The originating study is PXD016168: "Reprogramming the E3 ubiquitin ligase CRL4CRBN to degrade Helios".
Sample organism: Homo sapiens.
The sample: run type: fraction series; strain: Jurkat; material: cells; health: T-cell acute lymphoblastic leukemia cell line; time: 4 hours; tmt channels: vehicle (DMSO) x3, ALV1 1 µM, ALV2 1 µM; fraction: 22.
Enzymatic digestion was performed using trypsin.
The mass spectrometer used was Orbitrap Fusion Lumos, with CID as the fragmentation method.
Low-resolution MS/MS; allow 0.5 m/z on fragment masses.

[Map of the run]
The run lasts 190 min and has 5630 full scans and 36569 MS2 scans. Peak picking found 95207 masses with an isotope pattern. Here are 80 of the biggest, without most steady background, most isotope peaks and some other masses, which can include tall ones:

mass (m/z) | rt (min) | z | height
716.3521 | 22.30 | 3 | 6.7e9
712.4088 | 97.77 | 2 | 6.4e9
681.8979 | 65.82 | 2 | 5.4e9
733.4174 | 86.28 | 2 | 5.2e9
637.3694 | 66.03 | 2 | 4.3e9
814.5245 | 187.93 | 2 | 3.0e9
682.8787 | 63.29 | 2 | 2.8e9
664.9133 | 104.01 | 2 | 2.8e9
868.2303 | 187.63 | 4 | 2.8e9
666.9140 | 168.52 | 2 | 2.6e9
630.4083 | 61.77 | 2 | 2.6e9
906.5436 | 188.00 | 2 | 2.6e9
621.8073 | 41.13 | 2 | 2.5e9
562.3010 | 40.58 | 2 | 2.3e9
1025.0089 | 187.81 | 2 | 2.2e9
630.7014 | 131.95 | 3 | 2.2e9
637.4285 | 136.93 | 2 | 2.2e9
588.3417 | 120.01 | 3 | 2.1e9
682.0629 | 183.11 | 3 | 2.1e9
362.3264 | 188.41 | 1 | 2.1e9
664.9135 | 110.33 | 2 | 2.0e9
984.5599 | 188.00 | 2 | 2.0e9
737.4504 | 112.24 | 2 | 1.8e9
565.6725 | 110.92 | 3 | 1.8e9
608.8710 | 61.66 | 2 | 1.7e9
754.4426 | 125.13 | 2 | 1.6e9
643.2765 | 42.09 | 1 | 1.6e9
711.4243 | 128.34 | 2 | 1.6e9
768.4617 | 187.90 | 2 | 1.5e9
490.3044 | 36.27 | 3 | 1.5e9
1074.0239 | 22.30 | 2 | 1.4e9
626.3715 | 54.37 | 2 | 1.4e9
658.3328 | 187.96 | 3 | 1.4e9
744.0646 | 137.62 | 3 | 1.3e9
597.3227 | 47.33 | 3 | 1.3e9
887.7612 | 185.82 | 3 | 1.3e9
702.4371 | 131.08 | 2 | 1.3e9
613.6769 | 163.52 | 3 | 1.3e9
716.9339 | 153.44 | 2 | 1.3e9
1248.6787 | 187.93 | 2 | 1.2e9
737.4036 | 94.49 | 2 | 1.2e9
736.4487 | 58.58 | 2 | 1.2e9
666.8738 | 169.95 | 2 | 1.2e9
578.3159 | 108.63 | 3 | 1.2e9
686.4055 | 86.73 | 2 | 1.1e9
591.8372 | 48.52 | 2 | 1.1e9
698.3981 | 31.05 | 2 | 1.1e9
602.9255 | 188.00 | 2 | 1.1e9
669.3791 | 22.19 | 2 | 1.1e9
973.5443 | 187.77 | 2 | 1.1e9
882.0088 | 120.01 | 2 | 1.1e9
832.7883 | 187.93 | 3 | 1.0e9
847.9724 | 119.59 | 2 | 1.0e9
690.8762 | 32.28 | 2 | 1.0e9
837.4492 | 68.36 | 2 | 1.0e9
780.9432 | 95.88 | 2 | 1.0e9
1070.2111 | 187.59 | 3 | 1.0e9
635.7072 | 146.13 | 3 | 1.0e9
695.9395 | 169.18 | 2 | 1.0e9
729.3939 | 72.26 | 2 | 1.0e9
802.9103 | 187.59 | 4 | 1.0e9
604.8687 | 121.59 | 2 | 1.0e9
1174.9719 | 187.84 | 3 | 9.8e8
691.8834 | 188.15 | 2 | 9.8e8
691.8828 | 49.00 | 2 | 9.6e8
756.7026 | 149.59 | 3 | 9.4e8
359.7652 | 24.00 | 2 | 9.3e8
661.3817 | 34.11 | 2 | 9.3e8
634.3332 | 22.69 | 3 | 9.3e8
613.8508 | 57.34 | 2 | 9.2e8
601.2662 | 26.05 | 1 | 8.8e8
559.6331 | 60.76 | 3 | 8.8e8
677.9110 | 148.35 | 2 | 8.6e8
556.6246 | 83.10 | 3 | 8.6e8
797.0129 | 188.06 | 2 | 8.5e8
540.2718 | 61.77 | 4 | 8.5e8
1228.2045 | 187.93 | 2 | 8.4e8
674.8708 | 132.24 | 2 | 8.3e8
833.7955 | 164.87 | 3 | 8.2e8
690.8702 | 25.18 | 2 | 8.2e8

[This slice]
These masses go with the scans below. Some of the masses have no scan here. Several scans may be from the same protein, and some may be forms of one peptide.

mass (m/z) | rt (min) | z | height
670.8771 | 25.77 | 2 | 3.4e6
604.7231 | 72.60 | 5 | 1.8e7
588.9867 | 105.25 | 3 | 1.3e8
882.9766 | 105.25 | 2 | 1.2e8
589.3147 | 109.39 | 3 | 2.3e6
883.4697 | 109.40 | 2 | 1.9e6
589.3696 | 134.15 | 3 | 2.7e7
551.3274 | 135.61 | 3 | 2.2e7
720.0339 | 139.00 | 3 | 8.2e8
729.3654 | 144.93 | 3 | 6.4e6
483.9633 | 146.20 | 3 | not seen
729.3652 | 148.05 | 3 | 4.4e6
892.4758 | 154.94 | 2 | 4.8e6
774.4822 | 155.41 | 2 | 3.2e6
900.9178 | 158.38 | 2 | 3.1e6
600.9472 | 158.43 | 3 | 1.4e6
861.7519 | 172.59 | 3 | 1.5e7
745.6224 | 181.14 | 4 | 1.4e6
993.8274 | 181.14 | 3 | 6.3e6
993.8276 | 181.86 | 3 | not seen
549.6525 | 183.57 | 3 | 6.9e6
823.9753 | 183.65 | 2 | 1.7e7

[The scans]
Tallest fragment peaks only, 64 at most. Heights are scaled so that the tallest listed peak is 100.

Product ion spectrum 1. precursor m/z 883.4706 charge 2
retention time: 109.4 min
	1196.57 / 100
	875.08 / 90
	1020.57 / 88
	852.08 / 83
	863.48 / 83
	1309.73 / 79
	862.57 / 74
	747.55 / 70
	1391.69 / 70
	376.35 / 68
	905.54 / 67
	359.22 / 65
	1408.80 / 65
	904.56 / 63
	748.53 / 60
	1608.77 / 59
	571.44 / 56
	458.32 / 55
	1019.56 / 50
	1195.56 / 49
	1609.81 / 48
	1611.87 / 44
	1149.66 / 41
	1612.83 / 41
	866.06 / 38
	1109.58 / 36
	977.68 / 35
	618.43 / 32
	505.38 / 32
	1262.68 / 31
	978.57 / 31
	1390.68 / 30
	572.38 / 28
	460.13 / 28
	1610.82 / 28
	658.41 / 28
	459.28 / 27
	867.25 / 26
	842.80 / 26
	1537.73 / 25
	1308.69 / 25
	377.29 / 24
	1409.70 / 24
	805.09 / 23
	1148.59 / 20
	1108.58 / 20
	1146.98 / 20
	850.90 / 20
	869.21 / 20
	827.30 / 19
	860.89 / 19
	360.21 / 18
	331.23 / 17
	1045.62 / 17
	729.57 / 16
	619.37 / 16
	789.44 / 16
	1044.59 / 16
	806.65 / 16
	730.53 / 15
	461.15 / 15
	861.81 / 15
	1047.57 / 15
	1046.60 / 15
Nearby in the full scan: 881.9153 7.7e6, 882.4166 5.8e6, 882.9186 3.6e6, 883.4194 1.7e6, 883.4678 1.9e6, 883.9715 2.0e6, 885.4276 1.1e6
Fragment assignments: 376.35 y1+ | 505.38 y2+ | 618.43 y3+ | 747.55 y4+ | 862.57 y5+ | 977.68 y6+ | 1108.58 y7+ | 1195.56 y8+ | 1308.69 y9+ | 359.22 b1+ | 458.32 b2+ | 571.44 b3+ | 658.41 b4+ | 789.44 b5+ | 904.56 b6+ | 1019.56 b7+ | 1148.59 b8+ | 1390.68 b10+ | 729.57 y4-H2O+ | 331.23 a1+ | 360.21 b1+ M+1 | 377.29 y1+ M+1 | 619.37 y3+ M+1
Interpretation: (+229.16)-EVLSMDDEIQ(+0.98)K(+229.16)
P(correct): 98%

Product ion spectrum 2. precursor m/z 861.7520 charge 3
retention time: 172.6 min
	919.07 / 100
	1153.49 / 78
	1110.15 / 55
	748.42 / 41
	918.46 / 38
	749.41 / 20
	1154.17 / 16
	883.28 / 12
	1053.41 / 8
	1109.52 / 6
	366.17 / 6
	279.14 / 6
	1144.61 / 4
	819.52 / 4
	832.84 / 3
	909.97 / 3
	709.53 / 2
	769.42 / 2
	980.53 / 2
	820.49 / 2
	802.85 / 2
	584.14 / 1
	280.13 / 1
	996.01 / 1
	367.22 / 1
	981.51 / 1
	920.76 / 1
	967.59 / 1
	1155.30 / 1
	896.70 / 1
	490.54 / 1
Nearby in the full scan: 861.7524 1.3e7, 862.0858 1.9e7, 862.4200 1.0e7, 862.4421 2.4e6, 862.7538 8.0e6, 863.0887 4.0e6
Fragment assignments: 279.14 y2+ | 366.17 y3+ | 748.42 y7+ | 819.52 y8+ | 709.53 y13++ | 980.53 b6+ | 832.84 b11++ | 883.28 b12++ | 918.46 b13++ | 1053.41 b16++ | 1109.52 b17++ | 1153.49 b18++ | 367.22 y3+ M+1 | 749.41 y7+ M+1 | 820.49 y8+ M+1 | 981.51 b6+ M+1
Interpretation: (+229.16)-NMITQYWPDRETAPGDISPY
P(correct): 90%

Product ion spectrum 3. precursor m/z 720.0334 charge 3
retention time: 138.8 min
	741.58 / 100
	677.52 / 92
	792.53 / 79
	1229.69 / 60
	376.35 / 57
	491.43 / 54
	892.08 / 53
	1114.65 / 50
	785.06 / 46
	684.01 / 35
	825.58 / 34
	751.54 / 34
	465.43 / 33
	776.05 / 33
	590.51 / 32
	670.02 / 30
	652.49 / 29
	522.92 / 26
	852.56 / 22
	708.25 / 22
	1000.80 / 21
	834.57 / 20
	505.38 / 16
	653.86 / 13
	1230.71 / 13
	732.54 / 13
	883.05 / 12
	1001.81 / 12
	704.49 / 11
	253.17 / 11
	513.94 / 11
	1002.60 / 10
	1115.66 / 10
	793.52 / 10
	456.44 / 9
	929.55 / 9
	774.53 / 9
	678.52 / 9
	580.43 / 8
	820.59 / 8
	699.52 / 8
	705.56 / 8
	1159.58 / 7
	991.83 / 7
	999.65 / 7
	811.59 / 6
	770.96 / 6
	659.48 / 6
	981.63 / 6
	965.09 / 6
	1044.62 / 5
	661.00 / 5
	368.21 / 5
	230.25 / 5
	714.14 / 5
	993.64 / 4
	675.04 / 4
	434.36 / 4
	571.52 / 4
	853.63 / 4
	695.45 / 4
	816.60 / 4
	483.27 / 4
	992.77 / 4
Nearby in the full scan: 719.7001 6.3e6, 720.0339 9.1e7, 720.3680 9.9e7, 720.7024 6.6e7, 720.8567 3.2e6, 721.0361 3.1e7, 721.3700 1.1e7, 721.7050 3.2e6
Fragment assignments: 376.35 y1+ | 491.43 y2+ | 590.51 y3+ | 677.52 y4+ | 792.53 y5+ | 929.55 y6+ | 465.43 y6++ | 1044.62 y7+ | 522.92 y7++ | 1159.58 y8+ | 580.43 y8++ | 653.86 y9++ | 704.49 y10++ | 434.36 b2+ | 505.38 b3+ | 652.49 b4+ | 751.54 b5+ | 852.56 b6+ | 999.65 b7+ | 1114.65 b8+ | 1229.69 b9+ | 684.01 b10++ | 741.58 b11++ | 785.06 b12++ | 892.08 b14++ | 659.48 y4-H2O+ | 774.53 y5-H2O+ | 513.94 y7-H2O++ | 571.52 y8-H2O++ | 695.45 y10-H2O++ | 981.63 b7-H2O+ | 675.04 b10-H2O++ | 732.54 b11-H2O++ | 776.05 b12-H2O++ | 825.58 b13-H2O++ | 883.05 b14-H2O++ | 834.57 b6-H2O+ or b13++ | 714.14 p-H2O+++ | 678.52 y4+ M+1 | 793.52 y5+ M+1 | 853.63 b6+ M+1 | 1115.66 b8+ M+1 | 1230.71 b9+ M+1
Interpretation: (+229.16)-GFAFVTFDDHDSVDK(+229.16)
P(correct): 99%

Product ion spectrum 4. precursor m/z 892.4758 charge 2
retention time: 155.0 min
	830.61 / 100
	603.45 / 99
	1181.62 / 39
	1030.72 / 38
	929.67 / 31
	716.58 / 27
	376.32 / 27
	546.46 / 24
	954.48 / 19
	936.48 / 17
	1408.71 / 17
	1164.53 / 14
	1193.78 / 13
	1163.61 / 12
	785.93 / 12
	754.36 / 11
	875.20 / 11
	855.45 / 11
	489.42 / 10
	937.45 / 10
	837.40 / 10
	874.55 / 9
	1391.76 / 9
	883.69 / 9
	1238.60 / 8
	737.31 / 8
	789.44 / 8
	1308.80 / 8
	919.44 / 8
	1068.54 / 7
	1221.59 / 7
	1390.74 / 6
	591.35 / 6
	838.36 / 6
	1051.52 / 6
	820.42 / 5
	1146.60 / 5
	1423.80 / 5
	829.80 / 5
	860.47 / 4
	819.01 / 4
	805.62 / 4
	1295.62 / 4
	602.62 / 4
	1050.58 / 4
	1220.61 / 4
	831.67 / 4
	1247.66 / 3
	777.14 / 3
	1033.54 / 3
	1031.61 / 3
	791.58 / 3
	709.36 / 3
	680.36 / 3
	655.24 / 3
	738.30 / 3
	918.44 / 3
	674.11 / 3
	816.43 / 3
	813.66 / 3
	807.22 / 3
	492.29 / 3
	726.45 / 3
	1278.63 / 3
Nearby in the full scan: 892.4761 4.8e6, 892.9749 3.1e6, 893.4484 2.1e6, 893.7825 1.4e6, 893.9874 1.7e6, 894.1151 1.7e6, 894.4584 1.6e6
Fragment assignments: 376.32 y1+ | 489.42 y2+ | 546.46 y3+ | 603.45 y4+ | 716.58 y5+ | 830.61 y6+ | 929.67 y7+ | 1030.72 y8+ | 1193.78 y9+ | 1308.80 y10+ | 1423.80 y11+ | 785.93 y12++ | 591.35 b5+ | 754.36 b6+ | 855.45 b7+ | 954.48 b8+ | 1068.54 b9+ | 1181.62 b10+ | 1238.60 b11+ | 1295.62 b12+ | 1408.71 b13+ | 813.66 y6-NH3+ | 737.31 b6-NH3+ | 837.40 b7-H2O+ | 936.48 b8-H2O+ | 1050.58 b9-H2O+ | 1051.52 b9-NH3+ | 1163.61 b10-H2O+ | 1164.53 b10-NH3+ | 1220.61 b11-H2O+ | 1221.59 b11-NH3+ | 1278.63 b12-NH3+ | 1390.74 b13-H2O+ | 1391.76 b13-NH3+ | 726.45 a6+ | 883.69 p-H2O++ | 738.30 b6-NH3+ M+1 | 831.67 y6+ M+1 | 1031.61 y8+ M+1
Interpretation: VNFDDYTVNLGGLK(+229.16)
P(correct): 99%

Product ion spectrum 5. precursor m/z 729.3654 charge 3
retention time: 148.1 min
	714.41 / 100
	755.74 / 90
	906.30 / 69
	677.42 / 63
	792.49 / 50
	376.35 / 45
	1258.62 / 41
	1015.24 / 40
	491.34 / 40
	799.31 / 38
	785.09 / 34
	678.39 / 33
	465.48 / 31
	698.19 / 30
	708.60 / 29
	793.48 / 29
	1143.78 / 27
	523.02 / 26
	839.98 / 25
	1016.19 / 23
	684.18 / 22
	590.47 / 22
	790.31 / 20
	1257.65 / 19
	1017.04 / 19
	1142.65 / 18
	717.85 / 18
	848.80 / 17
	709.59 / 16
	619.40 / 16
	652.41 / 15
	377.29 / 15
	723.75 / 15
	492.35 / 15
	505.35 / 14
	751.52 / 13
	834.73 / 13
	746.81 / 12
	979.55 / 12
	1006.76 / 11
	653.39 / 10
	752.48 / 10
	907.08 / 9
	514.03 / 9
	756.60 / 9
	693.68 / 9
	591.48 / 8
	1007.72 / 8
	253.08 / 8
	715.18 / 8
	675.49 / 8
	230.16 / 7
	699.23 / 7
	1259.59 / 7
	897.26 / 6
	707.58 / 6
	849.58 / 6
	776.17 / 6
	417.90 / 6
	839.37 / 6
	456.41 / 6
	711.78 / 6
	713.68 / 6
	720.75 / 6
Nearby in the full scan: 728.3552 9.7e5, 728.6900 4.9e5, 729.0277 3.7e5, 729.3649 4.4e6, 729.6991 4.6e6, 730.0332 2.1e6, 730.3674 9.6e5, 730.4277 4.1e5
Against scan 3, the neutral mass is about 28.00 Da heavier. The peaks in common include that scan's b5+, y1+, y2+, y3+, y4+, y5+, y6++ and y7++. Shifted by that mass, divided by the ion's charge: that scan's b8+ to 1142.65, b9+ to 1257.65, b10++ to 698.19, b11++ to 755.74, b12++ to 799.31.
Fragment assignments: 376.35 y1+ | 491.34 y2+ | 590.47 y3+ | 677.42 y4+ | 792.49 y5+ | 465.48 y6++ | 523.02 y7++ | 505.35 b3+ | 652.41 b4+ | 751.52 b5+ | 1142.65 b8+ | 1257.65 b9+ | 698.19 b10++ | 755.74 b11++ | 799.31 b12++ | 848.80 b13++ | 906.30 b14++ | 839.37 b13-H2O++ | 723.75 p-H2O+++ | 377.29 y1+ M+1 | 492.35 y2+ M+1 | 591.48 y3+ M+1 | 678.39 y4+ M+1 | 793.48 y5+ M+1
Interpretation: (+229.16)-GFAFVT(+27.99)FDDHDSVDK(+229.16)
P(correct): 85%

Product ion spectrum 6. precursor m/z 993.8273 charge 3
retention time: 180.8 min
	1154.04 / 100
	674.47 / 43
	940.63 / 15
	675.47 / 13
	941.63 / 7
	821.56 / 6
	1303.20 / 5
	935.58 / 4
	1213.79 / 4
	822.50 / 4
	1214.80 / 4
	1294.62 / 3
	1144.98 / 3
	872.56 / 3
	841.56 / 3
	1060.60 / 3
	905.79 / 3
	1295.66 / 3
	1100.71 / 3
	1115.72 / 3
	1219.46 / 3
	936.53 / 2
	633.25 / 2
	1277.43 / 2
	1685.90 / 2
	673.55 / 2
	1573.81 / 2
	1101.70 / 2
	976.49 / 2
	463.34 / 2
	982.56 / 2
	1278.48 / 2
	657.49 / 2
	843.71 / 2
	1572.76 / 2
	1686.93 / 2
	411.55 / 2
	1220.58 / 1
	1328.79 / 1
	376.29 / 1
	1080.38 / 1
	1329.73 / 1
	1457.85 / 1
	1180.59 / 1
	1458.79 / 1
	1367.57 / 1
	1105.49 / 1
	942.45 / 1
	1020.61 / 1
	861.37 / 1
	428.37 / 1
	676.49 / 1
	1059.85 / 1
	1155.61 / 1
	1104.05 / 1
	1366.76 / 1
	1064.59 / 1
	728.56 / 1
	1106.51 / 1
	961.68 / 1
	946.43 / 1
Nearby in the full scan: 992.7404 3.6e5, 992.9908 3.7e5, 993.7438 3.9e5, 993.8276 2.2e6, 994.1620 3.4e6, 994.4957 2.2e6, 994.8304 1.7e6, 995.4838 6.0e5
Fragment assignments: 674.47 y4+ | 821.56 y5+ | 935.58 y6+ | 1294.62 y9+ | 841.56 b6+ | 1100.71 b8+ | 1213.79 b9+ | 1457.85 b11+ | 1685.90 b13+ | 940.63 b7+ or y14++ | 675.47 y4+ M+1 | 822.50 y5+ M+1 | 936.53 y6+ M+1 | 1101.70 b8+ M+1 | 1214.80 b9+ M+1 | 1295.66 y9+ M+1 | 1458.79 b11+ M+1 | 1686.93 b13+ M+1
Interpretation: (+229.16)-VVQGDLVC(+57.02)LDEDIDDENFPNSK(+229.16)
P(correct): 99%

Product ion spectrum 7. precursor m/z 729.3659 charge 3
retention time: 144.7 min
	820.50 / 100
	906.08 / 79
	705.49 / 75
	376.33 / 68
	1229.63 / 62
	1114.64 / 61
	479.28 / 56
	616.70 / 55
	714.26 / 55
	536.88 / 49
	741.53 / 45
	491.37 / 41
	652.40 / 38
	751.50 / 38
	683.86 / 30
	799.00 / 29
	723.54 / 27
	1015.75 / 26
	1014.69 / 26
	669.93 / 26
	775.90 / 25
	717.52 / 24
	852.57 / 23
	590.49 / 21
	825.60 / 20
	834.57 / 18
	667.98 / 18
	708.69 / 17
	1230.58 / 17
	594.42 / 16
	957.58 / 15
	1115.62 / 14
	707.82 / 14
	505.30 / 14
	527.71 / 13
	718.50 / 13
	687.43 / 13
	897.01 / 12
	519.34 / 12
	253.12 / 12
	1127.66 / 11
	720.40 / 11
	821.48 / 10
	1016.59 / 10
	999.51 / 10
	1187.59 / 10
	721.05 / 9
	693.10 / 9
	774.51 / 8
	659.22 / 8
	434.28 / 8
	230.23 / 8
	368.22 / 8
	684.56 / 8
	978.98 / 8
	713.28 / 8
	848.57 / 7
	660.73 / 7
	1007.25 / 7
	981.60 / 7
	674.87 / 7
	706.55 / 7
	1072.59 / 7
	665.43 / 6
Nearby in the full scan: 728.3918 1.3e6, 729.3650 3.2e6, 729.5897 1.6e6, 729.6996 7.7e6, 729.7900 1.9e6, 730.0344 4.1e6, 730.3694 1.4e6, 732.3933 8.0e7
The same precursor as scan 5, but 3 min earlier. A modification may sit on another residue here, which would move the fragments between the two sites. The peaks in common include that scan's b4+, b5+, b12++, b13++, b14++, y1+, y2+ and y3+.
Fragment assignments: 376.33 y1+ | 491.37 y2+ | 590.49 y3+ | 705.49 y4+ | 820.50 y5+ | 957.58 y6+ | 1072.59 y7+ | 536.88 y7++ | 1187.59 y8+ | 594.42 y8++ | 667.98 y9++ | 434.28 b2+ | 505.30 b3+ | 652.40 b4+ | 751.50 b5+ | 852.57 b6+ | 999.51 b7+ | 1114.64 b8+ | 1229.63 b9+ | 683.86 b10++ | 741.53 b11++ | 799.00 b12++ | 848.57 b13++ | 906.08 b14++ | 687.43 y4-H2O+ | 834.57 b6-H2O+ | 981.60 b7-H2O+ | 674.87 b10-H2O++ | 897.01 b14-H2O++ | 479.28 y6++ or y10+++ | 706.55 y4+ M+1 | 821.48 y5+ M+1 | 1115.62 b8+ M+1 | 1230.58 b9+ M+1
Interpretation: (+229.16)-GFAFVTFDDHDS(+27.99)VDK(+229.16)
P(correct): 90%

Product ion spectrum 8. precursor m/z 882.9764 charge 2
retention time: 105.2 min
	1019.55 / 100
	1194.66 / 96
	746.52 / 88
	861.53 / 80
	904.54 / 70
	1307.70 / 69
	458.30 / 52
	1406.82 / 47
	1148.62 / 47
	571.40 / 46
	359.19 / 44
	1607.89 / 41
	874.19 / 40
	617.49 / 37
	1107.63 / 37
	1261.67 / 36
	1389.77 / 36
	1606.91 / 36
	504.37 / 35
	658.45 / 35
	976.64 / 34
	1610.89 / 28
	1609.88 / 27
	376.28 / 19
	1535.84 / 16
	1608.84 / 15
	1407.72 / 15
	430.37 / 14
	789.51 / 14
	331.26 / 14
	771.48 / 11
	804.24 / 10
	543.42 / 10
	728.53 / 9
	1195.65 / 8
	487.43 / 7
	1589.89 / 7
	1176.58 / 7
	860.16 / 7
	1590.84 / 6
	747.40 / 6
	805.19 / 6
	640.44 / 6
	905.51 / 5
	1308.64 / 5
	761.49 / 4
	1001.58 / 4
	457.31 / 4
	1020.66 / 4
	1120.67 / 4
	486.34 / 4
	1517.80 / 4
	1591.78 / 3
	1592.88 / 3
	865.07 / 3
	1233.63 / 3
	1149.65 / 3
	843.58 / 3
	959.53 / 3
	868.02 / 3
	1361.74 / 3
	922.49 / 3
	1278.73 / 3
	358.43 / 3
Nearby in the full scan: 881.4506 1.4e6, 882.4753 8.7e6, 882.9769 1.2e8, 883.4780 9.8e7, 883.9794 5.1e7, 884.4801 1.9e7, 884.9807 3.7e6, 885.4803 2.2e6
Against scan 1, this peptide measures about 0.99 Da lighter. The peaks in common include that scan's b2+, b3+, b4+, b5+, b6+, b7+, b8+ and y1+.
Fragment assignments: 376.28 y1+ | 504.37 y2+ | 617.49 y3+ | 746.52 y4+ | 861.53 y5+ | 976.64 y6+ | 1107.63 y7+ | 1194.66 y8+ | 1307.70 y9+ | 1406.82 y10+ | 359.19 b1+ | 458.30 b2+ | 571.40 b3+ | 658.45 b4+ | 789.51 b5+ | 904.54 b6+ | 1019.55 b7+ | 1148.62 b8+ | 1261.67 b9+ | 1389.77 b10+ | 358.43 y1-H2O+ | 486.34 y2-H2O+ | 487.43 y2-NH3+ | 728.53 y4-H2O+ | 843.58 y5-H2O+ | 959.53 y6-NH3+ | 1176.58 y8-H2O+ | 640.44 b4-H2O+ | 771.48 b5-H2O+ | 1001.58 b7-H2O+ | 331.26 a1+ | 430.37 a2+ | 543.42 a3+ | 761.49 a5+ | 1120.67 a8+ | 1233.63 a9+ | 1361.74 a10+ | 874.19 p-H2O++ | 747.40 y4+ M+1 | 905.51 b6+ M+1 | 1020.66 b7+ M+1 | 1149.65 b8+ M+1 | 1195.65 y8+ M+1 | 1308.64 y9+ M+1 | 1407.72 y10+ M+1
Interpretation: (+229.16)-EVLSMDDEIQK(+229.16)
P(correct): 99%

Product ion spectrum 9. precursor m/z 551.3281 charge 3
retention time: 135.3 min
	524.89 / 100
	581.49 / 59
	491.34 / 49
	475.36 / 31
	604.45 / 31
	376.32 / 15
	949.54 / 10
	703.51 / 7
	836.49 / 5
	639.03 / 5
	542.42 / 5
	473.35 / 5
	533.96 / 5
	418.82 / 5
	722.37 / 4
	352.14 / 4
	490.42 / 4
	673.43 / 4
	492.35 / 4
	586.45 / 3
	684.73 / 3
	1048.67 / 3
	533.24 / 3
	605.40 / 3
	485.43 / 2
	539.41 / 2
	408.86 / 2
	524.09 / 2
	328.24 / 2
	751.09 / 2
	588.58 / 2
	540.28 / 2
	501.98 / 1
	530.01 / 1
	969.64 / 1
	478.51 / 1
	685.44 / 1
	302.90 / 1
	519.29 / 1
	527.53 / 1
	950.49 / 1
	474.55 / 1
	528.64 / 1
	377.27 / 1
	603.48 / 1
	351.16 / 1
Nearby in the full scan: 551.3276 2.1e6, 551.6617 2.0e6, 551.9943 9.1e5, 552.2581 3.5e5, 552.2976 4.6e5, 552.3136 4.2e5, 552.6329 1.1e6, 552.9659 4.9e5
Fragment assignments: 376.32 y1+ | 491.34 y2+ | 604.45 y3+ | 703.51 y4+ | 490.42 y6++ | 673.43 b4+ | 836.49 b5+ | 418.82 b5++ | 949.54 b6+ | 475.36 b6++ | 1048.67 b7+ | 524.89 b7++ | 581.49 b8++ | 639.03 b9++ | 586.45 y3-H2O+ | 377.27 y1+ M+1 | 492.35 y2+ M+1 | 605.40 y3+ M+1 | 950.49 b6+ M+1
Interpretation: (+229.16)-DQTVYIVLDK(+229.16)
P(correct): 99%

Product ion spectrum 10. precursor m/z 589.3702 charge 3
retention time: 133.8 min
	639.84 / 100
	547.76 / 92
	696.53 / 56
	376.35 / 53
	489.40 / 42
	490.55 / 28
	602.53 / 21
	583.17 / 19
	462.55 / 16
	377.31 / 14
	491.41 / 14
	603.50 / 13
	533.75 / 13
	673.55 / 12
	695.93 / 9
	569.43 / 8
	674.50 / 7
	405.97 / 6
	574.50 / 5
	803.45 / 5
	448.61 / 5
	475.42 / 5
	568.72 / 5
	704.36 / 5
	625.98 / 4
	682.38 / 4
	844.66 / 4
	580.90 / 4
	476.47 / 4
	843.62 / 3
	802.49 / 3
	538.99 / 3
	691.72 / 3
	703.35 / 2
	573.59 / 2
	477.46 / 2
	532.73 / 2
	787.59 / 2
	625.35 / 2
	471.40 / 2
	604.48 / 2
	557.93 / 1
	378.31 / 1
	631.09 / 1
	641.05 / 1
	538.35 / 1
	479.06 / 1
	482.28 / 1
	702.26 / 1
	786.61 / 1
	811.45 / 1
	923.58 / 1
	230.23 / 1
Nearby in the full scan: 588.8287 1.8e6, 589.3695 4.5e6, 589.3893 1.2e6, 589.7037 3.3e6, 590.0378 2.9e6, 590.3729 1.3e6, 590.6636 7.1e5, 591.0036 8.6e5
Fragment assignments: 376.35 y1+ | 489.40 y2+ | 602.53 y3+ | 673.55 y4+ | 843.62 y6+ | 682.38 b4+ | 405.97 b5++ | 462.55 b6++ | 547.76 b8++ | 583.17 b9++ | 639.84 b10++ | 695.93 b11++ | 377.31 y1+ M+1
Interpretation: (+229.16)-VHTDQIGLALLK(+229.16)
P(correct): 99%

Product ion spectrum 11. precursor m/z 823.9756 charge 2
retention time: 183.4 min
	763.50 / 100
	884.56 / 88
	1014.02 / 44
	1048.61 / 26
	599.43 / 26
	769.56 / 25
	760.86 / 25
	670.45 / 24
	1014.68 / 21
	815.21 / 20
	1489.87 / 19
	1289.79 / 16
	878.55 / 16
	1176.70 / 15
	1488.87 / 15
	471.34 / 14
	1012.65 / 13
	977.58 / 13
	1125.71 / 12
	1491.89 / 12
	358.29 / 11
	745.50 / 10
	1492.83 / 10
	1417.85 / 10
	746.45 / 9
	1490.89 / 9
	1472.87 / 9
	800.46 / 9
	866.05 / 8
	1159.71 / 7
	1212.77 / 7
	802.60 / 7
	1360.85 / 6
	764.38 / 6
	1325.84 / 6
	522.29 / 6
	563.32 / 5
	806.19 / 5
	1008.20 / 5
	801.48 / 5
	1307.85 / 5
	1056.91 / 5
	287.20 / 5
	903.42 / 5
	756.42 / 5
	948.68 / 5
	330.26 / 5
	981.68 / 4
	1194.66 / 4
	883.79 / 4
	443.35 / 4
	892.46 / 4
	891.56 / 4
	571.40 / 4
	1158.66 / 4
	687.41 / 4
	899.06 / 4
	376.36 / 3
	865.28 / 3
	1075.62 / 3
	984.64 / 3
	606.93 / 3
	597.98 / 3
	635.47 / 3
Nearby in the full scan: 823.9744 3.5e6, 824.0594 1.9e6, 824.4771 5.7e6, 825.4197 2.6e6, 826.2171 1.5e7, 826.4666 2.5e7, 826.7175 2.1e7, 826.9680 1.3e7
Fragment assignments: 522.29 y4+ | 635.47 y5+ | 763.50 y6+ | 878.55 y7+ | 977.58 y8+ | 1048.61 y9+ | 1176.70 y10+ | 1289.79 y11+ | 1360.85 y12+ | 287.20 b1+ | 358.29 b2+ | 471.34 b3+ | 599.43 b4+ | 670.45 b5+ | 769.56 b6+ | 884.56 b7+ | 1012.65 b8+ | 1125.71 b9+ | 1212.77 b10+ | 1325.84 b11+ | 1472.87 b12+ | 745.50 y6-H2O+ | 1158.66 y10-H2O+ | 1159.71 y10-NH3+ | 1194.66 b10-H2O+ | 1307.85 b11-H2O+ | 330.26 a2+ | 443.35 a3+ | 571.40 a4+ | 984.64 a8+ | 815.21 p-H2O++ | 764.38 y6+ M+1
Interpretation: (+229.16)-GALQAVDQLSLFR
P(correct): 99%

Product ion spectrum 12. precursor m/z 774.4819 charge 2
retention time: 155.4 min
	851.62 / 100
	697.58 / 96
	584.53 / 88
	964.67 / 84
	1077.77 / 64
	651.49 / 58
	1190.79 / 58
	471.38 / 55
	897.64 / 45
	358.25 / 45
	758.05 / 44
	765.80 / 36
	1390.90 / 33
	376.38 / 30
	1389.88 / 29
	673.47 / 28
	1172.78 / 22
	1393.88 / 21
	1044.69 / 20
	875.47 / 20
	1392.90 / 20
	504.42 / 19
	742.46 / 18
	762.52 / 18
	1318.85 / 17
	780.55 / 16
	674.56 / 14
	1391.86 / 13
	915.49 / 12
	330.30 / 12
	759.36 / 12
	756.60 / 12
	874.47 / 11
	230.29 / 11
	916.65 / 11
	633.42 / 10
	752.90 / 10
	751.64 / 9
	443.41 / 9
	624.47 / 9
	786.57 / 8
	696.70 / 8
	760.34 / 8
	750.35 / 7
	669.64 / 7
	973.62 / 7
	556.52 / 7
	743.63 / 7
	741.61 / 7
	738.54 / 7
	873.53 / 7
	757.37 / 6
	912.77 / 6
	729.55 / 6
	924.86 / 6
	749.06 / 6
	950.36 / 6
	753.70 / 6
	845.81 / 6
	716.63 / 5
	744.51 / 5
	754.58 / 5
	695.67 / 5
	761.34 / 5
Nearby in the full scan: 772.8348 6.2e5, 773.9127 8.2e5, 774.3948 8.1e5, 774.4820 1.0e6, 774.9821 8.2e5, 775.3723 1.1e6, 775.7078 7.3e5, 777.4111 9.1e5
Fragment assignments: 376.38 y1+ | 504.42 y2+ | 651.49 y3+ | 780.55 y4+ | 851.62 y5+ | 964.67 y6+ | 1077.77 y7+ | 1190.79 y8+ | 358.25 b1+ | 471.38 b2+ | 584.53 b3+ | 697.58 b4+ | 897.64 b6+ | 1044.69 b7+ | 1172.78 b8+ | 633.42 y3-H2O+ | 762.52 y4-H2O+ | 751.64 b5-NH3+ | 330.30 a1+ | 443.41 a2+ | 556.52 a3+ | 669.64 a4+ | 765.80 p-H2O++
Interpretation: (+229.16)-QLLIAEFQK(+229.16)
P(correct): 99%

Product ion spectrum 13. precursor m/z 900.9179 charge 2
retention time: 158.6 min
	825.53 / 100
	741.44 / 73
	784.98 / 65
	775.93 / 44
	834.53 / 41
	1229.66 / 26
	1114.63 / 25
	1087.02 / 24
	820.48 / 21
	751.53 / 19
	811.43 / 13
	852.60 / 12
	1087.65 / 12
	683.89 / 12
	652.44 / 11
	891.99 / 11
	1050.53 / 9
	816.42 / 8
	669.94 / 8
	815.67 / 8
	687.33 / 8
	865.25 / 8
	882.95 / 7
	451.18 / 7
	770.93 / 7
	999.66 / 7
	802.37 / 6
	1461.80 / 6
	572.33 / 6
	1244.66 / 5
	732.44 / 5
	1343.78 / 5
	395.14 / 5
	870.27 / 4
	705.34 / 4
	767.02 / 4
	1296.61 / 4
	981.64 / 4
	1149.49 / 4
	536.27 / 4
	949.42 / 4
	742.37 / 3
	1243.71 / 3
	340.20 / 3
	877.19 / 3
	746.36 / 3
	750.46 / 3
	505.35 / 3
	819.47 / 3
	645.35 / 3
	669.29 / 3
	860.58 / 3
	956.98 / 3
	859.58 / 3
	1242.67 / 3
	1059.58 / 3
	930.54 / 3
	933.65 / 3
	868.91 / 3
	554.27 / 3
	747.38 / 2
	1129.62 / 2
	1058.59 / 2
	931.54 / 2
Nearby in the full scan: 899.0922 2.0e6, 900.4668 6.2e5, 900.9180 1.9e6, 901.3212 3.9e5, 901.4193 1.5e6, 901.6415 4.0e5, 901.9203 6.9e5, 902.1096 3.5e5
Against scan 3, the neutral mass is about 357.26 Da lighter. The peaks in common include that scan's b5+, b6+, b7+, b8+, b9+, b10++, b11++ and b12++. Moved by the same mass: scan 3's y6+ to 572.33 (y5+ here), y7+ to 687.33 (y6+ here), y8+ to 802.37 (y7+ here).
Fragment assignments: 572.33 y5+ | 687.33 y6+ | 802.37 y7+ | 949.42 y8+ | 1050.53 y9+ | 1149.49 y10+ | 1296.61 y11+ | 505.35 b3+ | 652.44 b4+ | 751.53 b5+ | 852.60 b6+ | 999.66 b7+ | 1114.63 b8+ | 1229.66 b9+ | 683.89 b10++ | 741.44 b11++ | 784.98 b12++ | 554.27 y5-H2O+ | 669.29 y6-H2O+ | 981.64 b7-H2O+ | 775.93 b12-H2O++ | 825.53 b13-H2O++ | 834.53 b6-H2O+ or b13++ | 891.99 p-H2O++
Interpretation: (+229.16)-GFAFVTFDDHDSVD
P(correct): 99%

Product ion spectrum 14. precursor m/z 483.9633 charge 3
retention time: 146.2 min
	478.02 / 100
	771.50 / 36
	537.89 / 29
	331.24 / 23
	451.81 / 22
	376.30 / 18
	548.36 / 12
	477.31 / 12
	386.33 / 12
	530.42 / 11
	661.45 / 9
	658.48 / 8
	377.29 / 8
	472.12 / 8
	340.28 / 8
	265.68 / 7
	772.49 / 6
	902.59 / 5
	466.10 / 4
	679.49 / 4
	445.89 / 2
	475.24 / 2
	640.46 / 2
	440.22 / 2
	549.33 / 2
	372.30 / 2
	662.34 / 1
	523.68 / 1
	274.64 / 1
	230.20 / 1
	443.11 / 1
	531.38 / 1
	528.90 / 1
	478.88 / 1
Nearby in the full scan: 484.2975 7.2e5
Fragment assignments: 376.30 y1+ | 477.31 y2+ | 548.36 y3+ | 679.49 y4+ | 340.28 y4++ | 658.48 b4+ | 771.50 b5+ | 386.33 b5++ | 902.59 b6+ | 451.81 b6++ | 537.89 b8++ | 530.42 y3-H2O+ | 661.45 y4-H2O+ | 331.24 y4-H2O++ | 478.02 p-H2O+++ | 531.38 y3-H2O+ M+1 | 549.33 y3+ M+1 | 662.34 y4-H2O+ M+1 | 772.49 b5+ M+1
Interpretation: (+229.16)-VLDTIMATK(+229.16)
P(correct): 99%

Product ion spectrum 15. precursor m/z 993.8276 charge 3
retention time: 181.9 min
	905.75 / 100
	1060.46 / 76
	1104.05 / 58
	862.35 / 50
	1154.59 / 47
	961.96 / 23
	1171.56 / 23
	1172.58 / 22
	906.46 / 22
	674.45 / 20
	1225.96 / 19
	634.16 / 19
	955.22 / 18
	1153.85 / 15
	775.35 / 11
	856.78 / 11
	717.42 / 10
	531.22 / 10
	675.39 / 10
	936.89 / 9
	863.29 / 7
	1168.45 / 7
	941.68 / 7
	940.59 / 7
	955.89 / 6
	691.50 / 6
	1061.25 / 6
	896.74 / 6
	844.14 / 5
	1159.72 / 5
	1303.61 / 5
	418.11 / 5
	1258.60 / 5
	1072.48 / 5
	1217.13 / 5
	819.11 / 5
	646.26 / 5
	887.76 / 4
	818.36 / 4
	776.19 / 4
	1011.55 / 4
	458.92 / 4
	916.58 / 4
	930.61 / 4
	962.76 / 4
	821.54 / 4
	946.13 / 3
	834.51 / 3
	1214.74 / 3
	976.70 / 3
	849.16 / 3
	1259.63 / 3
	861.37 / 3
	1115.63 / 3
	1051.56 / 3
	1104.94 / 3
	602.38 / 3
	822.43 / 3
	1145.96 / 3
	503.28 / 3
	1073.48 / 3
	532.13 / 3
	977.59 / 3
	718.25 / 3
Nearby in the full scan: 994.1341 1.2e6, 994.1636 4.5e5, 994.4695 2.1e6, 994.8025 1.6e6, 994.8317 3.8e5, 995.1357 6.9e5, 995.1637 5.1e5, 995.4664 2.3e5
Fragment assignments: 674.45 y4+ | 821.54 y5+ | 1153.85 b18++ | 675.39 y4+ M+1
Interpretation: (+229.16)-VVQGDLVC(+57.02)LDEDIDDENFPNSK(+229.16)
P(correct): 60%

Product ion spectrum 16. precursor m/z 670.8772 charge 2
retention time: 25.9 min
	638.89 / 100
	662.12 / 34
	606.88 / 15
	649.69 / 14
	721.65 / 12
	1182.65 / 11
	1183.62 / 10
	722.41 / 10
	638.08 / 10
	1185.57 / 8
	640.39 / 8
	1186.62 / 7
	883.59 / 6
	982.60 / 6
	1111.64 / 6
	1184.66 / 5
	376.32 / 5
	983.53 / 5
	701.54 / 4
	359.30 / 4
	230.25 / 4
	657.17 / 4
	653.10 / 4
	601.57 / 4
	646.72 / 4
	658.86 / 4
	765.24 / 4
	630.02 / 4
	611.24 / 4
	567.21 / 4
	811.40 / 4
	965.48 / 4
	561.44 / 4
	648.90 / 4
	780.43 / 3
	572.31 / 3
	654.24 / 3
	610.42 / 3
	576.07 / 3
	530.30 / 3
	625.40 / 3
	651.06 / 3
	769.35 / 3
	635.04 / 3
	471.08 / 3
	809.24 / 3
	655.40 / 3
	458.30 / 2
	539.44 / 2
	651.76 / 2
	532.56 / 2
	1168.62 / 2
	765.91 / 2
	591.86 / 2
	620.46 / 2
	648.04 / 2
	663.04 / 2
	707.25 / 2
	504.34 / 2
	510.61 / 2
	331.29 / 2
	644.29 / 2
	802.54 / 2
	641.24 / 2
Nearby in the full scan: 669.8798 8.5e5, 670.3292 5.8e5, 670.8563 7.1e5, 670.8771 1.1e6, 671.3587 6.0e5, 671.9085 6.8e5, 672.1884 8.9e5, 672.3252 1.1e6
Fragment assignments: 376.32 y1+ | 539.44 y2+ | 640.39 y3+ | 883.59 y5+ | 982.60 y6+ | 458.30 b2+ | 572.31 b3+ | 701.54 b4+ | 802.54 b5+ | 331.29 a1+ | 662.12 p-H2O++ | 641.24 y3+ M+1 | 983.53 y6+ M+1
Interpretation: (+229.16)-EVNETYK(+229.16)
P(correct): 99%

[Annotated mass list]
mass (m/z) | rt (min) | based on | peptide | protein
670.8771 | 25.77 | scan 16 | (+229.16)-EVNETYK(+229.16) | PARP14
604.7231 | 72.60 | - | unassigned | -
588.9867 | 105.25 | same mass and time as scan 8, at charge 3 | (+229.16)-EVLSMDDEIQK(+229.16) | GFPT1
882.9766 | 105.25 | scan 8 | (+229.16)-EVLSMDDEIQK(+229.16) | GFPT1
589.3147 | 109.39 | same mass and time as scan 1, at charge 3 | (+229.16)-EVLSMDDEIQ(+0.98)K(+229.16) | GFPT1
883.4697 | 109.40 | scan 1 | (+229.16)-EVLSMDDEIQ(+0.98)K(+229.16) | GFPT1
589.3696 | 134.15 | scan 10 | (+229.16)-VHTDQIGLALLK(+229.16) | PUS7L
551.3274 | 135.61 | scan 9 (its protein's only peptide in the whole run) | (+229.16)-DQTVYIVLDK(+229.16) | ORC5 (rests on one peptide)
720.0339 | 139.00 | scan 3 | (+229.16)-GFAFVTFDDHDSVDK(+229.16) | HNRNPA1 (or a close relative)
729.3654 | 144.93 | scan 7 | (+229.16)-GFAFVTFDDHDS(+27.99)VDK(+229.16) | HNRNPA1 (or a close relative)
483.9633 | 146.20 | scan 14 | (+229.16)-VLDTIMATK(+229.16) | PARP14
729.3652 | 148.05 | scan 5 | (+229.16)-GFAFVT(+27.99)FDDHDSVDK(+229.16) | HNRNPA1 (or a close relative)
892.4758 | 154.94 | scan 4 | VNFDDYTVNLGGLK(+229.16) | GFPT1
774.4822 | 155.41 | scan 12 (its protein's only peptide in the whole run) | (+229.16)-QLLIAEFQK(+229.16) | HDAC9 (rests on one peptide)
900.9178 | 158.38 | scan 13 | (+229.16)-GFAFVTFDDHDSVD | HNRNPA1 (or a close relative)
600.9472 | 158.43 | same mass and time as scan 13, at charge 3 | (+229.16)-GFAFVTFDDHDSVD | HNRNPA1 (or a close relative)
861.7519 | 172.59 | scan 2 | (+229.16)-NMITQYWPDRETAPGDISPY | IPO7
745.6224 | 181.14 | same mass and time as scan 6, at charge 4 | (+229.16)-VVQGDLVC(+57.02)LDEDIDDENFPNSK(+229.16) | PUS7L
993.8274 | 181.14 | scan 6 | (+229.16)-VVQGDLVC(+57.02)LDEDIDDENFPNSK(+229.16) | PUS7L
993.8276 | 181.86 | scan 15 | (+229.16)-VVQGDLVC(+57.02)LDEDIDDENFPNSK(+229.16) (uncertain) | PUS7L, if the peptide is right
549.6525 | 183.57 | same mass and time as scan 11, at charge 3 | (+229.16)-GALQAVDQLSLFR | ILVBL
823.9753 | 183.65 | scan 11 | (+229.16)-GALQAVDQLSLFR | ILVBL

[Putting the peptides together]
- Scans 1, 4 and 8: 2 peptides of Glutamine--fructose-6-phosphate aminotransferase [isomerizing] 1 (GFPT1, Q06210). These scans cover residues 362-375 and 537-547 of its 699 residues.
- Scans 3, 5, 7 and 13: 2 peptides of Heterogeneous nuclear ribonucleoprotein A1 (HNRNPA1, P09651). These scans cover residues 147-161 of its 372 residues. Each could also come from a close relative.
- Scans 6 and 10: 2 peptides of Pseudouridylate synthase PUS7L (PUS7L, Q9H0K6). These scans cover residues 440-451 and 554-575 of its 701 residues. Scan 15 may belong here too.
- Scans 14 and 16: 2 peptides of Protein mono-ADP-ribosyltransferase PARP14 (PARP14, Q460N5). These scans cover residues 279-287 and 653-659 of its 1801 residues.